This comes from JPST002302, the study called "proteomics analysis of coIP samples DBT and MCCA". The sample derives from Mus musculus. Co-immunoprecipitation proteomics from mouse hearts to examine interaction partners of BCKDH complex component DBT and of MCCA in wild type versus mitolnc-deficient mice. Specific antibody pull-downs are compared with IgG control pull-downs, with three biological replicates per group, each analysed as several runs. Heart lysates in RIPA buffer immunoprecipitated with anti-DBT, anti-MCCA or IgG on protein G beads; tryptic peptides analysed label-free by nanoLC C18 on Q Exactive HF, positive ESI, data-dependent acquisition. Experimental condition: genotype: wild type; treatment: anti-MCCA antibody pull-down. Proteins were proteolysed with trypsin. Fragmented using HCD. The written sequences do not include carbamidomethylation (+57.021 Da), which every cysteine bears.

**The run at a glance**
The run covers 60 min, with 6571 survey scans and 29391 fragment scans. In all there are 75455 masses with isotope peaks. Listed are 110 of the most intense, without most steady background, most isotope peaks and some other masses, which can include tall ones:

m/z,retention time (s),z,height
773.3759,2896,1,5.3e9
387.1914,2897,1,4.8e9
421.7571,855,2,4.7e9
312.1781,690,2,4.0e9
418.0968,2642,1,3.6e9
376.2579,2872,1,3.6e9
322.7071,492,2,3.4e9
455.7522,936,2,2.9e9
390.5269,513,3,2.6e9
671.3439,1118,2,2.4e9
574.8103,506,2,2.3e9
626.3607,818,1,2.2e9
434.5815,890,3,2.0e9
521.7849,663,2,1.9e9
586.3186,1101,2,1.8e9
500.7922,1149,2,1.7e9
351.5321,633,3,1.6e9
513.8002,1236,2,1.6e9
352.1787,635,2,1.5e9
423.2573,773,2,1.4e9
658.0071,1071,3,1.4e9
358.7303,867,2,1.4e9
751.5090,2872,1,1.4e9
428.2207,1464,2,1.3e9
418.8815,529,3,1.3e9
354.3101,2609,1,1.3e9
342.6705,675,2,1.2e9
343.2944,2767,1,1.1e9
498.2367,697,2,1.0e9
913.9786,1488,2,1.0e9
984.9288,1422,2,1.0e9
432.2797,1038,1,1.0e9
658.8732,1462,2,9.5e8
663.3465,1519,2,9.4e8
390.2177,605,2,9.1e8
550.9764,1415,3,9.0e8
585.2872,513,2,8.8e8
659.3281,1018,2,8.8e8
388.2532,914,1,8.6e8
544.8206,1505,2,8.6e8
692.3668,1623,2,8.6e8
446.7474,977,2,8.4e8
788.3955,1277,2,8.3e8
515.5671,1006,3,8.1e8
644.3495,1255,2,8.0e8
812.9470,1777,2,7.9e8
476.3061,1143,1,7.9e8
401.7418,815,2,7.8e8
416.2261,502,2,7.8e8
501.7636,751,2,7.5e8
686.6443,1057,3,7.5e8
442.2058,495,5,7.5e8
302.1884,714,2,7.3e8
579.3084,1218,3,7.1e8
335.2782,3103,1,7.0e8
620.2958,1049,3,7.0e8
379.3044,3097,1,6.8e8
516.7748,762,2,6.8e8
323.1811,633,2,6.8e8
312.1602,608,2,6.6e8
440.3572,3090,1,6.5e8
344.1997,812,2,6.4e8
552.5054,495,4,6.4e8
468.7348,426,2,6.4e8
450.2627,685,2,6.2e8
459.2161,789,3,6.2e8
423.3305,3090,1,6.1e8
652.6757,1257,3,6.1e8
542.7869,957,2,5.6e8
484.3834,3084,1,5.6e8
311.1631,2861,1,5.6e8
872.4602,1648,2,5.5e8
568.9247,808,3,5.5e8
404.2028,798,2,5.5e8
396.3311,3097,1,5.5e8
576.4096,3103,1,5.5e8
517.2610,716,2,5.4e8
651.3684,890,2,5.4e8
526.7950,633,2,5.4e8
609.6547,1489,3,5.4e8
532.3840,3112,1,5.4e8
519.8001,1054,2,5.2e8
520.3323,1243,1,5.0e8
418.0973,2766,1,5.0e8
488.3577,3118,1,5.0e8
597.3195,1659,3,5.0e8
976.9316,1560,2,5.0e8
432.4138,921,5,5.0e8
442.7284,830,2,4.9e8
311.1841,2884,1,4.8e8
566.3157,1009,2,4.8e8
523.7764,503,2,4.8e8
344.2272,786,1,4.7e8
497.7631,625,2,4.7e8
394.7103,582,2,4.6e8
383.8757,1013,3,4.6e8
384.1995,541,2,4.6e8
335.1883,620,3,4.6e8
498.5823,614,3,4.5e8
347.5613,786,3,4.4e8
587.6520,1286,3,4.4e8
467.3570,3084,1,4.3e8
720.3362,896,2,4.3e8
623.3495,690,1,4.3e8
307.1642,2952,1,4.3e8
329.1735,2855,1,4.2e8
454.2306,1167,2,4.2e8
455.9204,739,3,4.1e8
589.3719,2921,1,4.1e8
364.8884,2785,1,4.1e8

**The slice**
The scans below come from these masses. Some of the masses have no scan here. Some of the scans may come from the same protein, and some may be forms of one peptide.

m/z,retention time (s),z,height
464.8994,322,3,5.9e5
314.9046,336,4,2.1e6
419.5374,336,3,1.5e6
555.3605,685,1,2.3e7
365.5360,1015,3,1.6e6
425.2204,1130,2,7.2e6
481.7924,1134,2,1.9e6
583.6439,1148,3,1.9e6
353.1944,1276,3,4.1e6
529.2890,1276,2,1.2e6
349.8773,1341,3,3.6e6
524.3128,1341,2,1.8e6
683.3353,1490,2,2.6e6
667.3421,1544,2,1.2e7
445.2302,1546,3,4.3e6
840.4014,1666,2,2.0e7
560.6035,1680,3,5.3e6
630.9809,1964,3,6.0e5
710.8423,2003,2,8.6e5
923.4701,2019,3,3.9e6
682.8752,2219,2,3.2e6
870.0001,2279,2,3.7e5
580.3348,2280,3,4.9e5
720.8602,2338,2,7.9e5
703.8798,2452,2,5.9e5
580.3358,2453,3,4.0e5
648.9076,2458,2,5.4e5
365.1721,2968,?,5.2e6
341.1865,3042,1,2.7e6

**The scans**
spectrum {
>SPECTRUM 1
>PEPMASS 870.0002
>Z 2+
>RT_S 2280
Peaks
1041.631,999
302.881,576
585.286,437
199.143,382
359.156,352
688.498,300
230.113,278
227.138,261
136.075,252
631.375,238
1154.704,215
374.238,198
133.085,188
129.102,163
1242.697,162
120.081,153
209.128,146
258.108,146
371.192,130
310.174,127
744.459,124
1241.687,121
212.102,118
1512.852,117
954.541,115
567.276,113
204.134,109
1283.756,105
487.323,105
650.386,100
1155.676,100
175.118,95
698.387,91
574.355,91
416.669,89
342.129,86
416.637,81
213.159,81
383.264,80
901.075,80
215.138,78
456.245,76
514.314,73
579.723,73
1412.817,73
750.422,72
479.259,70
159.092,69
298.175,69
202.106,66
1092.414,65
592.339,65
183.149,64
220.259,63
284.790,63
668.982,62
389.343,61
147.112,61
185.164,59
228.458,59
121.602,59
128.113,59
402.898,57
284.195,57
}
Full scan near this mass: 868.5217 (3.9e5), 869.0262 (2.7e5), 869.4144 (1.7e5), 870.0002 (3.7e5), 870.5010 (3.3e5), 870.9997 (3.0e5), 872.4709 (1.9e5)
Leading candidate: [Acetyl]-AITQELPSLLGSIGLGK
Certainty: 0.85
Not ruled out: n/a
Identified fragments: 129.10 is y1-H2O | 147.11 is y1 | 199.14 is a2 | 204.13 is y2 | 209.13 is b2-H2O | 212.10 is int. TQ-H2O | 215.14 is int. IT | 227.14 is b2 | 230.11 is int. TQ | 258.11 is int. QE | 284.20 is int. LLG | 298.18 is int. LPS | 310.17 is b3-H2O | 359.16 is int. TQE | 371.19 is int. QEL | 374.24 is y4 | 456.25 is b4 | 487.32 is y5 | 567.28 is b5-H2O | 574.36 is y6 | 585.29 is b5 | 631.38 is y7 | 744.46 is y8 | 1041.63 is y11 | 1154.70 is y12 | 1283.76 is y13 | 1512.85 is y15

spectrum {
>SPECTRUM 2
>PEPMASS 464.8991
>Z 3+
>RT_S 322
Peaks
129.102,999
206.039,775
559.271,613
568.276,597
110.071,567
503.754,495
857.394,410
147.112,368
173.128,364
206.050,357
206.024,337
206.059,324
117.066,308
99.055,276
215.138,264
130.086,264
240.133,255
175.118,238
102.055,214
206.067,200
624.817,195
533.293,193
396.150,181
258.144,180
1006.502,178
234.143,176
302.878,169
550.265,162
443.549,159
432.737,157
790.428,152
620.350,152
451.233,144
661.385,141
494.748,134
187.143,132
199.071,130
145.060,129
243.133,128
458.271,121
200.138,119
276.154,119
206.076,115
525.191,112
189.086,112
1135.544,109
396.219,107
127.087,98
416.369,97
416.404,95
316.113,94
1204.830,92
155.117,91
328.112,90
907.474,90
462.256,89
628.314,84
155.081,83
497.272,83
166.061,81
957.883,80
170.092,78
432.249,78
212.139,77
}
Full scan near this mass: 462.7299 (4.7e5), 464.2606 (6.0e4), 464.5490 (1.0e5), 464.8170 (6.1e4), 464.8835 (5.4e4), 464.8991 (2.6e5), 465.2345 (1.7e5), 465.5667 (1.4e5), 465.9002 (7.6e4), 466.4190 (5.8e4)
Leading candidate: GSIESEEKEKEK
Certainty: 0.99
Not ruled out: n/a
Identified fragments: 102.06 is E immonium | 117.07 is a2 | 129.10 is y1-H2O | 130.09 is y1-NH3 | 145.06 is b2 | 147.11 is y1 | 240.13 is b3-H2O | 258.14 is b3 | 276.15 is y2 | 451.23 is y7-H2O²⁺ | 494.75 is y8-H2O²⁺ | 503.75 is y8²⁺ | 533.29 is y4 | 550.27 is b10-H2O²⁺ | 559.27 is b10²⁺ | 568.28 is y9²⁺ | 624.82 is y10²⁺ | 661.39 is y5 | 790.43 is y6 | 1006.50 is y8 | 1135.54 is y9

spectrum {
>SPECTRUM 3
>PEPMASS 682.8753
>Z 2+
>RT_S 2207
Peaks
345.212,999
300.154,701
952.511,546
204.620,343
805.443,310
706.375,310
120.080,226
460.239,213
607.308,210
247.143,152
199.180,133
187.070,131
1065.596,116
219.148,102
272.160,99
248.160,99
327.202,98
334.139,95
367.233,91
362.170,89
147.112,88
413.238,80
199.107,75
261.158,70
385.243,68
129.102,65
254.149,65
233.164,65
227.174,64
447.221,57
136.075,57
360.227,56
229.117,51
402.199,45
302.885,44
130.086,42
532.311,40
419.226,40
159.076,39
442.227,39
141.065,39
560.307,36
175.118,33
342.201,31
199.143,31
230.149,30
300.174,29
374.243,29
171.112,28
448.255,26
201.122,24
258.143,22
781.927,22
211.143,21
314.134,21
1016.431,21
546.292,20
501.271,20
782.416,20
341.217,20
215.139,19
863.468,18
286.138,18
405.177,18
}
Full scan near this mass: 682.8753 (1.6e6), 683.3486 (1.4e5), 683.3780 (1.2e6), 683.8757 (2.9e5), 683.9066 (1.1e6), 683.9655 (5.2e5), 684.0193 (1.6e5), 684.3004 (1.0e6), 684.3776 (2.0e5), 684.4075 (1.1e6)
Leading candidate: ADLIFVVFDPTK
Certainty: 0.99
Not ruled out: n/a
Identified fragments: 120.08 is F immonium | 129.10 is y1-H2O | 130.09 is y1-NH3 | 147.11 is y1 | 159.08 is a2 | 171.11 is int. PT-CO | 187.07 is b2 | 199.11 is int. PT | 199.14 is int. VV | 199.18 is int. LI-CO | 201.12 is int. DL-CO | 219.15 is int. FV-CO | 227.17 is int. LI | 229.12 is int. DL | 230.15 is y2-H2O | 233.16 is int. IF-CO | 247.14 is int. FV | 248.16 is y2 | 261.16 is int. IF | 272.16 is a3 | 300.15 is b3 | 314.13 is int. DPT | 327.20 is y3-H2O | 342.20 is int. DLI | 345.21 is y3 | 360.23 is int. IFV | 362.17 is int. VFD | 374.24 is int. LIF | 385.24 is a4 | 413.24 is b4 | 442.23 is y4-H2O | 460.24 is y4 | 532.31 is a5 | 560.31 is b5 | 607.31 is y5 | 706.38 is y6 | 805.44 is y7 | 952.51 is y8 | 1065.60 is y9

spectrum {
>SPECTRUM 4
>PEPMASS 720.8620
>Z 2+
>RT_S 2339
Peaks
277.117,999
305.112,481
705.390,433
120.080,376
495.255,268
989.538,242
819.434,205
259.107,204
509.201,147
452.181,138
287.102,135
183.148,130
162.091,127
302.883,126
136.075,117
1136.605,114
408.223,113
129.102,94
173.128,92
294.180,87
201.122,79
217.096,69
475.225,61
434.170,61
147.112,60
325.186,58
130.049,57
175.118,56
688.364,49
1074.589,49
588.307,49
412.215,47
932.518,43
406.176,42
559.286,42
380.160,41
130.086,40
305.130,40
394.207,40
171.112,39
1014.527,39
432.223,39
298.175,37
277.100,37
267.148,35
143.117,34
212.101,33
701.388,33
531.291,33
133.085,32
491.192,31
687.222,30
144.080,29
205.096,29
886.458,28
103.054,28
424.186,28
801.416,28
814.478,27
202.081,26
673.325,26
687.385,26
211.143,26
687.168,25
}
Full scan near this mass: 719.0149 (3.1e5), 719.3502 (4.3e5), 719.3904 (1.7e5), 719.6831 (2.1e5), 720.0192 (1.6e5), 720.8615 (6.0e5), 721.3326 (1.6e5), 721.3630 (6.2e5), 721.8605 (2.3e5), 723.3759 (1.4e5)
Leading candidate: [Acetyl]-DFFGINPISNFK
Certainty: 0.80
Not ruled out: n/a
Identified fragments: 120.08 is F immonium | 129.10 is y1-H2O | 130.05 is a1 | 130.09 is y1-NH3 | 143.12 is int. GI-CO | 147.11 is y1 | 171.11 is int. GI | 173.13 is int. IS-CO | 183.15 is int. PI-CO | 201.12 is int. IS | 202.08 is int. SN | 205.10 is int. FG | 211.14 is int. PI | 212.10 is int. NP | 277.12 is a2 | 287.10 is b2-H2O | 294.18 is y2 | 298.18 is int. PIS | 305.11 is b2 | 325.19 is int. INP | 408.22 is y3 | 412.22 is int. NPIS | 424.19 is a3 | 432.22 is int. FGIN | 434.17 is b3-H2O | 452.18 is b3 | 491.19 is b4-H2O | 495.26 is y4 | 509.20 is b4 | 559.29 is int. PISNF | 687.39 is y6-H2O | 688.36 is y6-NH3 | 705.39 is y6 | 801.42 is y7-H2O | 819.43 is y7 | 932.52 is y8 | 989.54 is y9 | 1136.61 is y10

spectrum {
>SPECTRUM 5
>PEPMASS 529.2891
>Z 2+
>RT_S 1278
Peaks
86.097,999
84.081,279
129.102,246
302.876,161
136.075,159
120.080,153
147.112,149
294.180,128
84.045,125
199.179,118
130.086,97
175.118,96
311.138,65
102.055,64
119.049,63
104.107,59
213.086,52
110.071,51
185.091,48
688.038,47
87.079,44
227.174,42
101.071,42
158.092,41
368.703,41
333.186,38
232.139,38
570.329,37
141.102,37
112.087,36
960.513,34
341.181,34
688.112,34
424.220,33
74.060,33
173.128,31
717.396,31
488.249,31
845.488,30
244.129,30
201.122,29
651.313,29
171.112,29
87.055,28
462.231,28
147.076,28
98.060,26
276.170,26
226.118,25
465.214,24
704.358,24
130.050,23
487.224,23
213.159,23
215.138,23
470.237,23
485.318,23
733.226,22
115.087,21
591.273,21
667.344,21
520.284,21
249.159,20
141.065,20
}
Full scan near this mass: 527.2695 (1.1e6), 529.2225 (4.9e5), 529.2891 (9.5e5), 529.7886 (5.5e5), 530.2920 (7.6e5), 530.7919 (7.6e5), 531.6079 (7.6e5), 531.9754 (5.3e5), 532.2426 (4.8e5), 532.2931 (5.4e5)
Leading candidate: PDKFYIFK
Certainty: 0.99
Not ruled out: n/a
Identified fragments: 84.08 is K-NH3 immonium | 86.10 is L/I immonium | 120.08 is F immonium | 129.10 is y1-H2O | 130.09 is y1-NH3 | 136.08 is Y immonium | 147.11 is y1 | 185.09 is a2 | 213.09 is b2 | 244.13 is int. DK | 276.17 is y2-H2O | 294.18 is y2 | 311.14 is int. FY | 341.18 is b3 | 424.22 is int. FYI | 470.24 is b4-H2O | 488.25 is b4 | 520.28 is precursor-H2O²⁺ | 570.33 is y4 | 651.31 is b5 | 717.40 is y5 | 845.49 is y6 | 960.51 is y7

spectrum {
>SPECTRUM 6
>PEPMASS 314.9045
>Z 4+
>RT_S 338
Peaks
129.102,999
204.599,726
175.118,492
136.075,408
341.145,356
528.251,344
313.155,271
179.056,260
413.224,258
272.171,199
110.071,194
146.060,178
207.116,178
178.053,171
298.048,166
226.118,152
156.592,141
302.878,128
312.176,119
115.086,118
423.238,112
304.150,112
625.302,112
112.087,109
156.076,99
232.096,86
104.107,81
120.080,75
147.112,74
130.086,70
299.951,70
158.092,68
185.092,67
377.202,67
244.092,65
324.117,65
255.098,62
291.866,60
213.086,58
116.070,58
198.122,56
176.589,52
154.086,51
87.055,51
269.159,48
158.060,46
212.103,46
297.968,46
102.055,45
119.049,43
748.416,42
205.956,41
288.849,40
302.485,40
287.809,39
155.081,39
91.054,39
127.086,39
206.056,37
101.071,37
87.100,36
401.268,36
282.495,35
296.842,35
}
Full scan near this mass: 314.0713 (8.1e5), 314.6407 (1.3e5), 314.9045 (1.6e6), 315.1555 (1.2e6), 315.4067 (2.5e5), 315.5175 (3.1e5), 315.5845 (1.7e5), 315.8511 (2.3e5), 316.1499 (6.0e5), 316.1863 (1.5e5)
Leading candidate: PQDYKPDTHR
Certainty: 0.99
Not ruled out: n/a
Identified fragments: 101.07 is Q immonium | 110.07 is H immonium | 112.09 is R-NH3 immonium | 136.08 is Y immonium | 156.59 is y2²⁺ | 158.09 is y1-NH3 | 175.12 is y1 | 185.09 is int. PD-CO | 198.12 is a2 | 207.12 is y3²⁺ | 213.09 is int. PD | 226.12 is b2 | 244.09 is int. QD | 304.15 is y5-H2O²⁺ | 312.18 is y2 | 313.16 is y5²⁺ | 324.12 is b3-NH3 | 341.15 is b3 | 377.20 is y6²⁺ | 413.22 is y3 | 528.25 is y4 | 625.30 is y5

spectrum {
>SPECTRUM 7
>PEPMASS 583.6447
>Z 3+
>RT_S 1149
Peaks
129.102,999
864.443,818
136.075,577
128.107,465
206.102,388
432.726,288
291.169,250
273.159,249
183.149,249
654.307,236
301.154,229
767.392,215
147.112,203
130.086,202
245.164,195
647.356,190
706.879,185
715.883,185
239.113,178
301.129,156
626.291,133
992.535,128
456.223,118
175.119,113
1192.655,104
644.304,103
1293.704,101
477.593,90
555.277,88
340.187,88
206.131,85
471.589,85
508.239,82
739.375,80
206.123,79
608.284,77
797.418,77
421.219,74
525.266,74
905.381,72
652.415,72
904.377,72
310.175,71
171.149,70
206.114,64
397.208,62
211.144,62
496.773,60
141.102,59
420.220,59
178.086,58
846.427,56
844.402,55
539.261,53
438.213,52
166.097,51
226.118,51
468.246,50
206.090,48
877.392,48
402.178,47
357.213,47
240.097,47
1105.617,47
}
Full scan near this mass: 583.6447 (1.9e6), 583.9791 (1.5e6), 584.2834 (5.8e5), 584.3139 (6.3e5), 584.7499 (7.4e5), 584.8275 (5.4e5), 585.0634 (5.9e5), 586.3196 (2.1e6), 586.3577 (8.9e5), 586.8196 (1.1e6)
Leading candidate: [Acetyl]-IYHTSIKPLEQSYK
Certainty: 0.80
Not ruled out: n/a
Identified fragments: 128.11 is a1 | 129.10 is y1-H2O | 130.09 is y1-NH3 | 136.08 is Y immonium | 147.11 is y1 | 183.15 is int. PL-CO | 211.14 is int. PL | 239.11 is int. HT | 291.17 is a2 | 301.13 is int. YH | 301.15 is b2-H2O | 310.18 is y2 | 340.19 is int. PLE | 397.21 is y3 | 402.18 is int. YHT | 432.73 is y7²⁺ | 438.21 is b3-H2O | 456.22 is b3 | 468.25 is int. PLEQ | 477.59 is y12³⁺ | 496.77 is y8²⁺ | 508.24 is y4-NH3 | 525.27 is y4 | 539.26 is b4-H2O | 555.28 is int. PLEQS | 626.29 is b5-H2O | 644.30 is b5 | 647.36 is y11²⁺ | 654.31 is y5 | 706.88 is y12-H2O²⁺ | 715.88 is y12²⁺ | 739.38 is b6-H2O | 767.39 is y6 | 797.42 is y13²⁺ | 846.43 is y7-H2O | 864.44 is y7 | 992.54 is y8 | 1105.62 is y9 | 1192.66 is y10 | 1293.70 is y11

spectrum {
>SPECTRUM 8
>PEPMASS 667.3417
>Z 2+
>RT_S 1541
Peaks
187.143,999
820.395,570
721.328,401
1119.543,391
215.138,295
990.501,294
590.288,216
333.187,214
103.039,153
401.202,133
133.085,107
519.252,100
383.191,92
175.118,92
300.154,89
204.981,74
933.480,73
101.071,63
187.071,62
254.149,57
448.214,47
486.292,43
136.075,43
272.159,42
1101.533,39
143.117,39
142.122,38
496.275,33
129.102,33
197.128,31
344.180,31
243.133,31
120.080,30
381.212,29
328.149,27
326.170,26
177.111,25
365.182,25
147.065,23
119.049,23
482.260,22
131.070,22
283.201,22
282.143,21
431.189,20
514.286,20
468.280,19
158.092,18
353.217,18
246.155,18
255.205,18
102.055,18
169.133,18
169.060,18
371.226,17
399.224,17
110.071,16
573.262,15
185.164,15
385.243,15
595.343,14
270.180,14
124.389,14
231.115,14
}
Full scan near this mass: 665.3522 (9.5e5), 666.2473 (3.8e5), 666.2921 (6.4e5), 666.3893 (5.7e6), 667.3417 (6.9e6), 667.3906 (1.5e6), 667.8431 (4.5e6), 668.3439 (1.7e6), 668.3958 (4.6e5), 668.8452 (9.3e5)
Leading candidate: TIEGIVMAADSAR
Certainty: 0.99
Not ruled out: n/a
Identified fragments: 102.06 is E immonium | 158.09 is y1-NH3 | 169.06 is int. EG-H2O | 175.12 is y1 | 187.07 is int. EG | 187.14 is a2 | 197.13 is b2-H2O | 215.14 is b2 | 231.12 is int. VM | 243.13 is int. IE | 246.16 is y2 | 270.18 is int. GIV | 282.14 is int. IEG-H2O | 300.15 is int. IEG | 326.17 is b3-H2O | 333.19 is y3 | 344.18 is b3 | 383.19 is b4-H2O | 399.22 is int. EGIV | 401.20 is b4 | 431.19 is y4-NH3 | 448.21 is y4 | 486.29 is a5 | 496.28 is b5-H2O | 514.29 is b5 | 519.25 is y5 | 573.26 is y6-NH3 | 590.29 is y6 | 595.34 is b6-H2O | 721.33 is y7 | 820.40 is y8 | 933.48 is y9 | 990.50 is y10 | 1101.53 is y11-H2O | 1119.54 is y11

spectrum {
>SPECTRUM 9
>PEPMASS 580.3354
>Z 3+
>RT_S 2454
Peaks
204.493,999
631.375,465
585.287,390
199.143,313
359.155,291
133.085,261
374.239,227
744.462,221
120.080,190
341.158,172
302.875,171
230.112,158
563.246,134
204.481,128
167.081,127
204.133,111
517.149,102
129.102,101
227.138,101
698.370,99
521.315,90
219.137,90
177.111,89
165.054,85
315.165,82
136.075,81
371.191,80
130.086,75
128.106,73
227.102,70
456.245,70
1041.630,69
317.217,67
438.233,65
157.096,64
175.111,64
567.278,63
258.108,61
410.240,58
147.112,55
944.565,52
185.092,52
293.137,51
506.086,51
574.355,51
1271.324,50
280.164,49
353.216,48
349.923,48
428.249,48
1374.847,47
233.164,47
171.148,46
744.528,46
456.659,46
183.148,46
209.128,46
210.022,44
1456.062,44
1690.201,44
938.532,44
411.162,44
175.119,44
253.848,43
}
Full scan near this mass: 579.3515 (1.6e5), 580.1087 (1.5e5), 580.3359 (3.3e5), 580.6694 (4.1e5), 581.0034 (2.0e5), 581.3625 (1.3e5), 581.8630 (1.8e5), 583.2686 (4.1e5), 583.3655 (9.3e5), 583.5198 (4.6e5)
The same neutral mass as scan 1, at another charge, but 3 min later. Shared peaks include scan 1's b5, y1, y2, y4, y6, y7, y8 and y11.
Leading candidate: [Acetyl]-AITQELPSLLGSIGLGK
Certainty: 0.85
Not ruled out: n/a
Identified fragments: 129.10 is y1-H2O | 130.09 is y1-NH3 | 147.11 is y1 | 199.14 is a2 | 204.13 is y2 | 209.13 is b2-H2O | 227.14 is b2 | 315.17 is int. GSIG | 317.22 is y3 | 359.16 is int. TQE | 371.19 is int. QEL | 374.24 is y4 | 428.25 is a4 | 438.23 is b4-H2O | 456.25 is b4 | 521.32 is y11²⁺ | 567.28 is b5-H2O | 574.36 is y6 | 585.29 is b5 | 631.38 is y7 | 698.37 is b6 | 744.46 is y8 | 944.57 is y10 | 1041.63 is y11

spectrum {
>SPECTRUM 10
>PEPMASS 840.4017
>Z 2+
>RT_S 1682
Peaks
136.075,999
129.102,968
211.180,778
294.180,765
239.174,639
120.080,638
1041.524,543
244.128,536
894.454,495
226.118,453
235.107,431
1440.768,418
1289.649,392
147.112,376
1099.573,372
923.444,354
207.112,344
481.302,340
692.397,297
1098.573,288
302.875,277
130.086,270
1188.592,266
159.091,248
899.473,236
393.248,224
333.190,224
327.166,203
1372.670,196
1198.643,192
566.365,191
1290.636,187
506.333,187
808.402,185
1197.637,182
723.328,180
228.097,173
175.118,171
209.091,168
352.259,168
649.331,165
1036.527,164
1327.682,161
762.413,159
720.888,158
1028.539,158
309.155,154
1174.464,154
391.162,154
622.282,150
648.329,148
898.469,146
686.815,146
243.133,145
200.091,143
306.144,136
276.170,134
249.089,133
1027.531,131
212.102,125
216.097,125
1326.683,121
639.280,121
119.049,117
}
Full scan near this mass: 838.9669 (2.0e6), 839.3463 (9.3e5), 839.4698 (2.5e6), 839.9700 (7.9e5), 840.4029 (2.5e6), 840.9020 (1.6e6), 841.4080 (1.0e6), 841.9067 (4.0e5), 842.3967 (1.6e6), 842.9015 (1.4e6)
Leading candidate: DKM[Oxidation]TFFSDGELVFK
Certainty: 0.99
Not ruled out: n/a
Identified fragments: 120.08 is F immonium | 129.10 is y1-H2O | 130.09 is y1-NH3 | 147.11 is y1 | 226.12 is b2-H2O | 244.13 is b2 | 276.17 is y2-H2O | 294.18 is y2 | 327.17 is b3-CH4SO | 391.16 is b3 | 393.25 is y3 | 506.33 is y4 | 639.28 is b5 | 692.40 is y6 | 808.40 is precursor-CH4SO²⁺ | 894.45 is y8 | 1041.52 is y9 | 1174.46 is b10 | 1188.59 is y10 | 1289.65 is y11 | 1372.67 is y12-CH4SO

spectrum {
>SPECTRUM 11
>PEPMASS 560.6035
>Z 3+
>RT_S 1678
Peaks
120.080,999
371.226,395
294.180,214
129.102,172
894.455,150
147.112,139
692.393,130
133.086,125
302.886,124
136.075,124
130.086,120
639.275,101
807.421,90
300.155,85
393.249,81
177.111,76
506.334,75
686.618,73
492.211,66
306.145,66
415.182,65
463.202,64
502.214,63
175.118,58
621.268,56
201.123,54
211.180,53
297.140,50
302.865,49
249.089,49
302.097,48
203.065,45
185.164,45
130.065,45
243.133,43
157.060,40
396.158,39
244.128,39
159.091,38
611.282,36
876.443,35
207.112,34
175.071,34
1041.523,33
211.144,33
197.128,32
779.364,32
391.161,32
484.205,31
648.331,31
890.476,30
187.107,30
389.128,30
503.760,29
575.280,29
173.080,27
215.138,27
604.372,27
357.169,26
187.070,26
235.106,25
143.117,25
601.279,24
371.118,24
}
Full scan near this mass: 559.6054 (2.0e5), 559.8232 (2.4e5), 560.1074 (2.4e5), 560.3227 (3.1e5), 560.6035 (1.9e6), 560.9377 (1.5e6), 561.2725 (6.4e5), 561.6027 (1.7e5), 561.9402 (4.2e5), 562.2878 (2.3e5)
Same neutral mass as scan 10, at another charge and at about the same time. The peaks in common include scan 10's b5, y1, y2, y3, y4, y6, y8 and y9.
Leading candidate: DKM[Oxidation]TFFSDGELVFK
Certainty: 0.99
Not ruled out: n/a
Identified fragments: 120.08 is F immonium | 129.10 is y1-H2O | 130.09 is y1-NH3 | 147.11 is y1 | 175.07 is int. SD-CO | 187.07 is int. GE | 197.13 is y3²⁺ | 203.07 is int. SD | 207.11 is int. FS-CO | 215.14 is int. EL-CO | 235.11 is int. FS | 243.13 is int. EL | 244.13 is b2 | 249.09 is int. M[Oxidation]T | 294.18 is y2 | 300.16 is int. GEL | 302.10 is int. DGE | 389.13 is int. SDGE | 391.16 is b3 | 393.25 is y3 | 396.16 is int. M[Oxidation]TF | 415.18 is int. DGEL | 492.21 is b4 | 506.33 is y4 | 575.28 is b5-CH4SO | 611.28 is a5 | 621.27 is b5-H2O | 639.28 is b5 | 692.39 is y6 | 807.42 is y7 | 876.44 is y8-H2O | 894.46 is y8 | 1041.52 is y9

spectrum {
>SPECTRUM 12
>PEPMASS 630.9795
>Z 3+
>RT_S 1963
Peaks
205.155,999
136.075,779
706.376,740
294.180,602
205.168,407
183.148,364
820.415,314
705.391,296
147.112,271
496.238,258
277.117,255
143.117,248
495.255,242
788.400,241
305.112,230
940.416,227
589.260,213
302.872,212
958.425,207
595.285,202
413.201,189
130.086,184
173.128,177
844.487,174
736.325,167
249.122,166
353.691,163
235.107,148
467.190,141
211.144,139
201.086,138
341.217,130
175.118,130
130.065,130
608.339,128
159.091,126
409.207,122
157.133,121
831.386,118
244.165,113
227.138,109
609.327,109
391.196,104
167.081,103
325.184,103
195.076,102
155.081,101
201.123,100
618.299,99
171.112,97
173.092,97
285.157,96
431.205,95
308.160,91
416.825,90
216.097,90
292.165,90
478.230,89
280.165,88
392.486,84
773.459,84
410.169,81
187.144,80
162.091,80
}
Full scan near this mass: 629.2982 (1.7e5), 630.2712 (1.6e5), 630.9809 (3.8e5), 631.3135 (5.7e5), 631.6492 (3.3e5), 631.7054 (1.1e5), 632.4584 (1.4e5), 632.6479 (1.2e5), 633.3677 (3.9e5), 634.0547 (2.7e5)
Leading candidate: EAYKDFFGINPISN[Deamidated]FK
Certainty: 0.98
Not ruled out: n/a
Identified fragments: 130.09 is y1-NH3 | 136.08 is Y immonium | 147.11 is y1 | 173.09 is a2 | 201.09 is b2 | 285.16 is int. GIN | 294.18 is y2 | 325.18 is int. INP | 353.69 is y6²⁺ | 391.20 is y3-H2O | 409.21 is y3 | 410.17 is int. DFF | 413.20 is int. PISN[Deamidated] | 467.19 is int. DFFG | 478.23 is y4-H2O | 496.24 is y4 | 589.26 is b5-H2O | 609.33 is y5 | 706.38 is y6 | 736.33 is b6-H2O | 820.42 is y7 | 940.42 is b8-H2O | 958.43 is b8

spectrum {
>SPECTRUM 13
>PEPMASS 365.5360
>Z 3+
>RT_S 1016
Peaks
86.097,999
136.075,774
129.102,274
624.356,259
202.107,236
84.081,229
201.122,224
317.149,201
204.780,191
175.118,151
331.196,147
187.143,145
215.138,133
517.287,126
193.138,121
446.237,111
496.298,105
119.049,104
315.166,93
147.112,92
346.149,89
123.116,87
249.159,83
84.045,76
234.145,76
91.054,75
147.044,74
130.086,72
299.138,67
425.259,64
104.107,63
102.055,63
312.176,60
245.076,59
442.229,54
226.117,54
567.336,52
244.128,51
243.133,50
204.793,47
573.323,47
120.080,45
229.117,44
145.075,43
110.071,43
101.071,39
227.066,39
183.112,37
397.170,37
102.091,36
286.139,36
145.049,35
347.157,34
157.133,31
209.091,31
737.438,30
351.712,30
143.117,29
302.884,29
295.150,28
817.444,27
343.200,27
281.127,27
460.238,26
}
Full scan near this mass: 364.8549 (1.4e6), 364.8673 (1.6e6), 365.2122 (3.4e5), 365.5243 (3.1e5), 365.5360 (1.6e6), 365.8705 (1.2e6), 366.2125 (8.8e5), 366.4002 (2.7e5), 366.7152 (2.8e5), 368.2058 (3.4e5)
Leading candidate: LEDLGAALHR
Certainty: 0.99
Not ruled out: n/a
Identified fragments: 84.05 is E-H2O immonium | 86.10 is L/I immonium | 102.06 is E immonium | 110.07 is H immonium | 175.12 is y1 | 215.14 is a2 | 243.13 is b2 | 286.14 is int. DLG | 295.15 is y2-NH3 | 312.18 is y2 | 425.26 is y3 | 496.30 is y4 | 567.34 is y5 | 624.36 is y6 | 737.44 is y7

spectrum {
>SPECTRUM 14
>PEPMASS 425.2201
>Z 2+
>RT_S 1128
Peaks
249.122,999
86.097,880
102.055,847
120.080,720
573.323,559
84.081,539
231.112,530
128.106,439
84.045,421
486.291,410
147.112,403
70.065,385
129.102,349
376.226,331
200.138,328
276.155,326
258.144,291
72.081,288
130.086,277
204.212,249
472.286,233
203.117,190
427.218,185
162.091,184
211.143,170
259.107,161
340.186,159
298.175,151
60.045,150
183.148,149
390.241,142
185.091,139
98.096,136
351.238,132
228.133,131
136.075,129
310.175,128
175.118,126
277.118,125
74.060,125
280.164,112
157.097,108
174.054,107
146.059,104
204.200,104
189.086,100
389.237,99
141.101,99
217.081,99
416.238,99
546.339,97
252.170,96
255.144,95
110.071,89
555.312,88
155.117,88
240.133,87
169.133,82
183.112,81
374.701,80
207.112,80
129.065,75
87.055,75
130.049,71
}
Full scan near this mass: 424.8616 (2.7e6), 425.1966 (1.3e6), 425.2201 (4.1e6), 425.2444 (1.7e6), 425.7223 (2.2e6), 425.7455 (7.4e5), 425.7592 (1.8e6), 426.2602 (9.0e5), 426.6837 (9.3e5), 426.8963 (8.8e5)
Leading candidate: [Acetyl]-SFSPLEK
Certainty: 0.85
Not ruled out: n/a
Identified fragments: 60.05 is S immonium | 70.07 is P immonium | 84.05 is E-H2O immonium | 84.08 is K-NH3 immonium | 86.10 is L/I immonium | 102.06 is a1 | 120.08 is F immonium | 129.10 is y1-H2O | 130.05 is b1 | 130.09 is y1-NH3 | 147.11 is y1 | 157.10 is int. SP-CO | 183.15 is int. PL-CO | 185.09 is int. SP | 211.14 is int. PL | 249.12 is a2 | 258.14 is y2-H2O | 259.11 is b2-H2O | 276.16 is y2 | 277.12 is b2 | 280.16 is int. SPL-H2O | 298.18 is int. SPL | 340.19 is int. PLE | 389.24 is y3 | 427.22 is int. SPLE | 486.29 is y4 | 555.31 is y5-H2O | 573.32 is y5

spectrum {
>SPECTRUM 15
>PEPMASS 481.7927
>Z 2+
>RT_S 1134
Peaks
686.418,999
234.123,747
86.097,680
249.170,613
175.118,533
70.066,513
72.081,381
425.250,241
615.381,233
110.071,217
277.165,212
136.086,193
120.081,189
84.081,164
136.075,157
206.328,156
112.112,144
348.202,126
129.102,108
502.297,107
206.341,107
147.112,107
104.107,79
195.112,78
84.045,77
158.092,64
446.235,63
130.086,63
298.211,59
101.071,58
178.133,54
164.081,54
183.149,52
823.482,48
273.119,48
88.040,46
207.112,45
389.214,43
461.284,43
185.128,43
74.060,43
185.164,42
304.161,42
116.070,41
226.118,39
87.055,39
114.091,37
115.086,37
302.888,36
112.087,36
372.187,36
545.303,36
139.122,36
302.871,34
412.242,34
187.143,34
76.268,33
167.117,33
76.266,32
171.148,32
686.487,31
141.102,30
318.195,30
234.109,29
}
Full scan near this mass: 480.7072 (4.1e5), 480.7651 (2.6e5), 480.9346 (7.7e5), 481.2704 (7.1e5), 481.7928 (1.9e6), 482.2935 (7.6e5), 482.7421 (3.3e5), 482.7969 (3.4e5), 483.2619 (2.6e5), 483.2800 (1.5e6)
Leading candidate: [Delta:H(2)C(2)]-IHALLVDR
Certainty: 0.90
Not ruled out: n/a
Identified fragments: 72.08 is V immonium | 86.10 is L/I immonium | 88.04 is D immonium | 110.07 is H immonium | 112.09 is R-NH3 immonium | 112.11 is a1 | 158.09 is y1-NH3 | 175.12 is y1 | 185.13 is int. AL | 249.17 is a2 | 273.12 is y2-NH3 | 277.17 is b2 | 298.21 is int. ALL | 348.20 is b3 | 372.19 is y3-NH3 | 389.21 is y3 | 412.24 is y7²⁺ | 461.28 is b4 | 502.30 is y4 | 615.38 is y5 | 686.42 is y6 | 823.48 is y7

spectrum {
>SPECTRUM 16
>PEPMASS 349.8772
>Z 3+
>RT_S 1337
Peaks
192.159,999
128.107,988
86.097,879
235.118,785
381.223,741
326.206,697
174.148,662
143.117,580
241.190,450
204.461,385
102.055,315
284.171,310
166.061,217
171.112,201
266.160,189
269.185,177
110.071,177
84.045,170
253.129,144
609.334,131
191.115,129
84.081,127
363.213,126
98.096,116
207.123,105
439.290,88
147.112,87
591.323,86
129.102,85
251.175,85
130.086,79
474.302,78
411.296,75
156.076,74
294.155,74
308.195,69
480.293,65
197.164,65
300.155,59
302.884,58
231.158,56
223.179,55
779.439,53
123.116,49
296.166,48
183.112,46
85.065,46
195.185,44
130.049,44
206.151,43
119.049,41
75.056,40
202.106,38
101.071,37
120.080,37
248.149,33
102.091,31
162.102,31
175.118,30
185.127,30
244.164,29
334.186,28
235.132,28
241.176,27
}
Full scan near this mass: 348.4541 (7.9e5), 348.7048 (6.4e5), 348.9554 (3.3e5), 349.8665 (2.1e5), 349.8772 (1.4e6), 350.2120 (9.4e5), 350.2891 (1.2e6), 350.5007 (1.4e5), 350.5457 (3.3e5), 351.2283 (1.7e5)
Leading candidate: [Acetyl]-LIGIEVPHK
Certainty: 0.85
Not ruled out: n/a
Identified fragments: 84.05 is E-H2O immonium | 84.08 is K-NH3 immonium | 86.10 is L/I immonium | 102.06 is E immonium | 110.07 is H immonium | 128.11 is a1 | 129.10 is y1-H2O | 130.09 is y1-NH3 | 143.12 is int. IG-CO | 147.11 is y1 | 171.11 is int. IG | 191.12 is y3²⁺ | 207.12 is int. PH-CO | 235.12 is int. PH | 241.19 is a2 | 251.18 is b2-H2O | 266.16 is y2-H2O | 269.19 is b2 | 284.17 is y2 | 296.17 is y5-H2O²⁺ | 300.16 is int. GIE | 308.20 is b3-H2O | 326.21 is b3 | 334.19 is int. VPH | 363.21 is y3-H2O | 381.22 is y3 | 411.30 is a4 | 439.29 is b4 | 480.29 is y4 | 591.32 is y5-H2O | 609.33 is y5 | 779.44 is y7

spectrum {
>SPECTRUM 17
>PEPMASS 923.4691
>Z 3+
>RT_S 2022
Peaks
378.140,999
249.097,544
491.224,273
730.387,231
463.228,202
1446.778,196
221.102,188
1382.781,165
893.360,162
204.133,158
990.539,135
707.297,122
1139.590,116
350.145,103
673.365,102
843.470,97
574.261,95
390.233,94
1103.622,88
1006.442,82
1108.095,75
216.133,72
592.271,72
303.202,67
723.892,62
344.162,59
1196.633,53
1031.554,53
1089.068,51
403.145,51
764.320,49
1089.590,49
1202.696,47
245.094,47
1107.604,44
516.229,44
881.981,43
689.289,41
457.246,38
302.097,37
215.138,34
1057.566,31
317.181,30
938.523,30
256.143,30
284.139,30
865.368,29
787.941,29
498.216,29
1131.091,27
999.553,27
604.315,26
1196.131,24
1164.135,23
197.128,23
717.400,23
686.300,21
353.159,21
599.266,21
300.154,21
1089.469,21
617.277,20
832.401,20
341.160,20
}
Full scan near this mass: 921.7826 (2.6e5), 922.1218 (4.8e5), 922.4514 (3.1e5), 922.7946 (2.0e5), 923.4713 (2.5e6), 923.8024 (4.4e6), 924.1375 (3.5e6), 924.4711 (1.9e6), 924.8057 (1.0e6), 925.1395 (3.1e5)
Leading candidate: [Gln->pyro-Glu]-QHEITDGEITSKPM[Oxidation]VLFLGPWSVGK
Certainty: 0.99
Not ruled out: n/a
Identified fragments: 197.13 is int. IT-H2O | 204.13 is y2 | 215.14 is int. IT | 216.13 is int. SK | 221.10 is a2 | 245.09 is int. PM[Oxidation] | 249.10 is b2 | 256.14 is int. PW-CO | 284.14 is int. PW | 300.15 is int. GEI | 302.10 is int. DGE | 303.20 is y3 | 317.18 is int. TSK | 341.16 is int. GPW | 344.16 is int. PM[Oxidation]V | 350.15 is a3 | 378.14 is b3 | 390.23 is y4 | 403.15 is int. TDGE | 457.25 is int. PM[Oxidation]VL | 463.23 is a4 | 491.22 is b4 | 574.26 is b5-H2O | 592.27 is b5 | 604.32 is int. PM[Oxidation]VLF | 673.37 is y6 | 689.29 is b6-H2O | 707.30 is b6 | 717.40 is int. PM[Oxidation]VLFL | 723.89 is y13²⁺ | 730.39 is y7 | 764.32 is b7 | 787.94 is y14²⁺ | 843.47 is y8 | 865.37 is a8 | 881.98 is y16²⁺ | 893.36 is b8 | 938.52 is y17²⁺ | 990.54 is y9 | 999.55 is y19-CH4SO²⁺ | 1006.44 is b9 | 1031.55 is y19²⁺ | 1089.07 is y20²⁺ | 1103.62 is y10 | 1139.59 is y21²⁺ | 1164.14 is y22-CH4SO²⁺ | 1196.13 is y22²⁺ | 1196.63 is y22²⁺+i | 1202.70 is y11 | 1382.78 is y13-CH4SO | 1446.78 is y13

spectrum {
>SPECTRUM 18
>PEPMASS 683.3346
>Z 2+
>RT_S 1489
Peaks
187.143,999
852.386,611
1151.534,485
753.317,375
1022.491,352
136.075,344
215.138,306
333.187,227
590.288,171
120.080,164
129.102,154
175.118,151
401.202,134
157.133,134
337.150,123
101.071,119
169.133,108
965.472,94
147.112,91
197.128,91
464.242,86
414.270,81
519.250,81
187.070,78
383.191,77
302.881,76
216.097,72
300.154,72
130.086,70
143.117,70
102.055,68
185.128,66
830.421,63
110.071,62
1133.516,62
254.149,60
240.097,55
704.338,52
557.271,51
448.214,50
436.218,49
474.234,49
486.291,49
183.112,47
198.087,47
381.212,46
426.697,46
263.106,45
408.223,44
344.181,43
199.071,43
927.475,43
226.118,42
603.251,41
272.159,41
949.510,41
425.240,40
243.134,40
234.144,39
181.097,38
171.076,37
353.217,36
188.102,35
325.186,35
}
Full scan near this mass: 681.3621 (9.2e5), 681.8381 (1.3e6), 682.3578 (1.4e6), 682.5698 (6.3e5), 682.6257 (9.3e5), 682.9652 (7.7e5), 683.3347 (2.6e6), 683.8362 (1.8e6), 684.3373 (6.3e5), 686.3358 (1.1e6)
Compared with scan 8, this peptide measures about 31.99 Da heavier. Recurring here: scan 8's b2, b3, b4, y1, y3, y4, y5 and y6. Shifted by that mass: that scan's y7 to 753.32, y8 to 852.39, y9 to 965.47, y10 to 1022.49, y11 to 1151.53.
Leading candidate: TIEGIVM[Dioxidation]AADSAR
Certainty: 0.90
Not ruled out: n/a
Identified fragments: 102.06 is E immonium | 175.12 is y1 | 187.07 is int. EG | 187.14 is a2 | 197.13 is b2-H2O | 215.14 is b2 | 243.13 is int. IE | 263.11 is int. VM[Dioxidation] | 300.15 is int. IEG | 333.19 is y3 | 344.18 is b3 | 383.19 is b4-H2O | 401.20 is b4 | 426.70 is y8²⁺ | 448.21 is y4 | 474.23 is y9-H2O²⁺ | 519.25 is y5 | 590.29 is y6 | 753.32 is y7 | 852.39 is y8 | 965.47 is y9 | 1022.49 is y10 | 1133.52 is y11-H2O | 1151.53 is y11

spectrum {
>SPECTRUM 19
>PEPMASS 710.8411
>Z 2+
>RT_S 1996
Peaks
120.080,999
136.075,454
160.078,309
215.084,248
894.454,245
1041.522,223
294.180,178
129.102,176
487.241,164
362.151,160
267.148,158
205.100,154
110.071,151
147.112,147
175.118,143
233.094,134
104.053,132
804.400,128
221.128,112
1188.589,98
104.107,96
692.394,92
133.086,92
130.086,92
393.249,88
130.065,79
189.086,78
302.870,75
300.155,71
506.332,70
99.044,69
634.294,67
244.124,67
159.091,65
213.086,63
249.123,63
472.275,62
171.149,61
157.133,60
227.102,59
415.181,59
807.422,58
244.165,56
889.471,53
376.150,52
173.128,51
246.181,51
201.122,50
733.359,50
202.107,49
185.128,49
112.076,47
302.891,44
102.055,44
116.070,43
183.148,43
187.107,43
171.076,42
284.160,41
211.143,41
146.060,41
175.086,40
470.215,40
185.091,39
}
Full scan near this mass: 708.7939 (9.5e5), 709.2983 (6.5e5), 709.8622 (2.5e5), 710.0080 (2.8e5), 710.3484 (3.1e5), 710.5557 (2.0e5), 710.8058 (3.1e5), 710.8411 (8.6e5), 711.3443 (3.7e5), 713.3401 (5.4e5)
Relative to scan 11, the neutral mass is about 259.12 Da lighter. The peaks in common include scan 11's y1, y2, y3, y4, y6, y7, y8 and y9. Moved by the same mass: scan 11's b4 to 233.09 (b2 here).
Leading candidate: MTFFSDGELVFK
Certainty: 0.99
Not ruled out: n/a
Identified fragments: 102.06 is E immonium | 104.05 is M immonium | 120.08 is F immonium | 129.10 is y1-H2O | 130.09 is y1-NH3 | 147.11 is y1 | 205.10 is a2 | 215.08 is b2-H2O | 221.13 is int. TF-CO | 233.09 is b2 | 249.12 is int. TF | 294.18 is y2 | 300.16 is int. GEL | 362.15 is b3-H2O | 393.25 is y3 | 415.18 is int. DGEL | 506.33 is y4 | 692.39 is y6 | 807.42 is y7 | 894.45 is y8 | 1041.52 is y9 | 1188.59 is y10

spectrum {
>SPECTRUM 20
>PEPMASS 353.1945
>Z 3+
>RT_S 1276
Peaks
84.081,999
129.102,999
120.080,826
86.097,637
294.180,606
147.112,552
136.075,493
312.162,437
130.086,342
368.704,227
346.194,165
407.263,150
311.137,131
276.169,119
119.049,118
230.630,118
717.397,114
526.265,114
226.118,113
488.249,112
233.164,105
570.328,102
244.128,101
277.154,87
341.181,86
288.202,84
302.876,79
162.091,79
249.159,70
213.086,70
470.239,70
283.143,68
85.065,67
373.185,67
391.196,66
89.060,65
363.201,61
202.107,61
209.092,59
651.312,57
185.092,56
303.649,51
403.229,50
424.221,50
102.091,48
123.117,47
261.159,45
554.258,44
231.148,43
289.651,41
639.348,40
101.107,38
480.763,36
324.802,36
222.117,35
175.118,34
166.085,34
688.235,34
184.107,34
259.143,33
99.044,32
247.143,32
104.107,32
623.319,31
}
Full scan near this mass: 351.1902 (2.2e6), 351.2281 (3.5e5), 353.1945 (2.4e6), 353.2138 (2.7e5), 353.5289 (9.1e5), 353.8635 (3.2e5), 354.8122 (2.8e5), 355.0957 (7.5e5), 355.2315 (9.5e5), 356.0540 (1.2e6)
Same neutral mass as scan 5, at another charge and at about the same time. Recurring here: scan 5's b2, b3, b4, b5, y1, y2, y4 and y5.
Leading candidate: PDKFYIFK
Certainty: 0.99
Not ruled out: n/a
Identified fragments: 84.08 is K-NH3 immonium | 86.10 is L/I immonium | 101.11 is K immonium | 120.08 is F immonium | 129.10 is y1-H2O | 130.09 is y1-NH3 | 136.08 is Y immonium | 147.11 is y1 | 162.09 is b3-H2O²⁺ | 185.09 is a2 | 213.09 is b2 | 233.16 is int. IF-CO | 244.13 is int. DK | 261.16 is int. IF | 276.17 is y2-H2O | 277.15 is y2-NH3 | 283.14 is int. FY-CO | 294.18 is y2 | 311.14 is int. FY | 341.18 is b3 | 391.20 is int. DKF | 407.26 is y3 | 424.22 is int. FYI | 470.24 is b4-H2O | 480.76 is y7²⁺ | 488.25 is b4 | 554.26 is int. DKFY | 570.33 is y4 | 623.32 is a5 | 651.31 is b5 | 717.40 is y5

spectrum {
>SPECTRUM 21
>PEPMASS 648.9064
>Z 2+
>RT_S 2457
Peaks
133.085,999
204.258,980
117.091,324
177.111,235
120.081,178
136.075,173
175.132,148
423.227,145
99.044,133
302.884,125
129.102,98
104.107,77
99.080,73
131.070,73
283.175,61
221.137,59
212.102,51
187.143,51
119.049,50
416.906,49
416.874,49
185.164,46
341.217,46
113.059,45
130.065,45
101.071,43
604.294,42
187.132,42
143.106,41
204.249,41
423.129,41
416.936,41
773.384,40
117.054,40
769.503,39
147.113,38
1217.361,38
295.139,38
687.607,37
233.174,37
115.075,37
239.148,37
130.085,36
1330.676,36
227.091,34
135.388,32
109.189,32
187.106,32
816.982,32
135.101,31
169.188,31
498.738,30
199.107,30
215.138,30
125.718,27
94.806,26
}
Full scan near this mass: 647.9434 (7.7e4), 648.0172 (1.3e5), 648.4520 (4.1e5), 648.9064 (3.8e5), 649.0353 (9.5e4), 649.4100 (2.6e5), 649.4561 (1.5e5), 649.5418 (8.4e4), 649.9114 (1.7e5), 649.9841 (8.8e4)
Leading candidate: unassigned

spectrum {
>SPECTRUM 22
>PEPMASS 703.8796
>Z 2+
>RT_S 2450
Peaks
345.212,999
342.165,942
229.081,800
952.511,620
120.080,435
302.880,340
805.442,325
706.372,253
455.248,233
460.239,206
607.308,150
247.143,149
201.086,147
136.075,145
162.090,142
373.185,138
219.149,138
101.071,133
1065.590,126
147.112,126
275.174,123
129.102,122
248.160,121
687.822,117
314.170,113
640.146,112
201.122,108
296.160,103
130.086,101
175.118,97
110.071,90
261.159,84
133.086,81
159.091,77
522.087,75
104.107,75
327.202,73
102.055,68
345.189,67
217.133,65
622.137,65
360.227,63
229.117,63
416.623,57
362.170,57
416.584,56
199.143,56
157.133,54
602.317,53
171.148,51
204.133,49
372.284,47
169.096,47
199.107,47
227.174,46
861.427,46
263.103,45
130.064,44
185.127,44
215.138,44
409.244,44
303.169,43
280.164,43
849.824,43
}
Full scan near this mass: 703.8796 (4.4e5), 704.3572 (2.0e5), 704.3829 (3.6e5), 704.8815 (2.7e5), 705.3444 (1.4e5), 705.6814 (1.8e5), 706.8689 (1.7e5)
Relative to scan 3, this peptide measures about 42.01 Da heavier. The peaks in common include scan 3's y2, y3, y4, y5, y6, y7, y8 and y9. Shifted by that mass: scan 3's b2 to 229.08, b3 to 342.17, b4 to 455.25, b5 to 602.32.
Leading candidate: [Acetyl]-ADLIFVVFDPTK
Certainty: 0.85
Not ruled out: n/a
Identified fragments: 120.08 is F immonium | 129.10 is y1-H2O | 130.09 is y1-NH3 | 147.11 is y1 | 171.15 is int. VV-CO | 199.11 is int. PT | 199.14 is int. VV | 201.09 is a2 | 201.12 is int. DL-CO | 219.15 is int. FV-CO | 227.17 is int. LI | 229.08 is b2 | 229.12 is int. DL | 247.14 is int. FV | 248.16 is y2 | 261.16 is int. IF | 263.10 is int. FD | 314.17 is a3 | 327.20 is y3-H2O | 342.17 is b3 | 345.21 is y3 | 360.23 is int. IFV | 362.17 is int. VFD | 455.25 is b4 | 460.24 is y4 | 602.32 is b5 | 607.31 is y5 | 706.37 is y6 | 805.44 is y7 | 952.51 is y8 | 1065.59 is y9

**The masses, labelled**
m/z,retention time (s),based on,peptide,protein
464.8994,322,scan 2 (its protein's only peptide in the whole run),GSIESEEKEKEK,Ate1 (rests on one peptide)
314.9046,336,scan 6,PQDYKPDTHR,Srl
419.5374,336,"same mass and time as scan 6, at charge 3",PQDYKPDTHR,Srl
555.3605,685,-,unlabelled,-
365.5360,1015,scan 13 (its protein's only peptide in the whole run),LEDLGAALHR,Adprhl1 (rests on one peptide)
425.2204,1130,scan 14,[Acetyl]-SFSPLEK,Srl
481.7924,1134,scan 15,[Delta:H(2)C(2)]-IHALLVDR,Srl
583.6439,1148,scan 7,[Acetyl]-IYHTSIKPLEQSYK (uncertain),"Srl, if the peptide is right"
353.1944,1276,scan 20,PDKFYIFK,Srl
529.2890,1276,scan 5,PDKFYIFK,Srl
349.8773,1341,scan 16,[Acetyl]-LIGIEVPHK,Srl
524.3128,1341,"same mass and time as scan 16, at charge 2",[Acetyl]-LIGIEVPHK,Srl
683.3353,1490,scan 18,TIEGIVM[Dioxidation]AADSAR,Srl
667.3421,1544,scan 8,TIEGIVMAADSAR,Srl
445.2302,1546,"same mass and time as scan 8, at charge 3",TIEGIVMAADSAR,Srl
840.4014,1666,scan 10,DKM[Oxidation]TFFSDGELVFK,Srl
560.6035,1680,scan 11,DKM[Oxidation]TFFSDGELVFK,Srl
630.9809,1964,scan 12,EAYKDFFGINPISN[Deamidated]FK,Srl
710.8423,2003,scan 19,MTFFSDGELVFK,Srl
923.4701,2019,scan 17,[Gln->pyro-Glu]-QHEITDGEITSKPM[Oxidation]VLFLGPWSVGK,Srl
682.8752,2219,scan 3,ADLIFVVFDPTK,Srl
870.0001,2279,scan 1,[Acetyl]-AITQELPSLLGSIGLGK,Srl
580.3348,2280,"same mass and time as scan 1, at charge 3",[Acetyl]-AITQELPSLLGSIGLGK,Srl
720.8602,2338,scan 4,[Acetyl]-DFFGINPISNFK (uncertain),"Srl, if the peptide is right"
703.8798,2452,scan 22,[Acetyl]-ADLIFVVFDPTK,Srl
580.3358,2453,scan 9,[Acetyl]-AITQELPSLLGSIGLGK,Srl
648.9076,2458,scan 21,unlabelled,-
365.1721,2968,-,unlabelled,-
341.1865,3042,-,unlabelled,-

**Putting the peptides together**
- Scans 1, 3, 5, 6, 8, 9, 10, 11, 12, 14, 15, 16, 17, 18, 19, 20 and 22: 12 peptides of Sarcalumenin (Srl, Q7TQ48). These scans cover residues 81-105, 144-163, 172-180, 217-228, 294-303, 341-348, 355-368, 374-381, 398-413 and 433-449 of its 472 residues. Scans 4 and 7 may belong here too.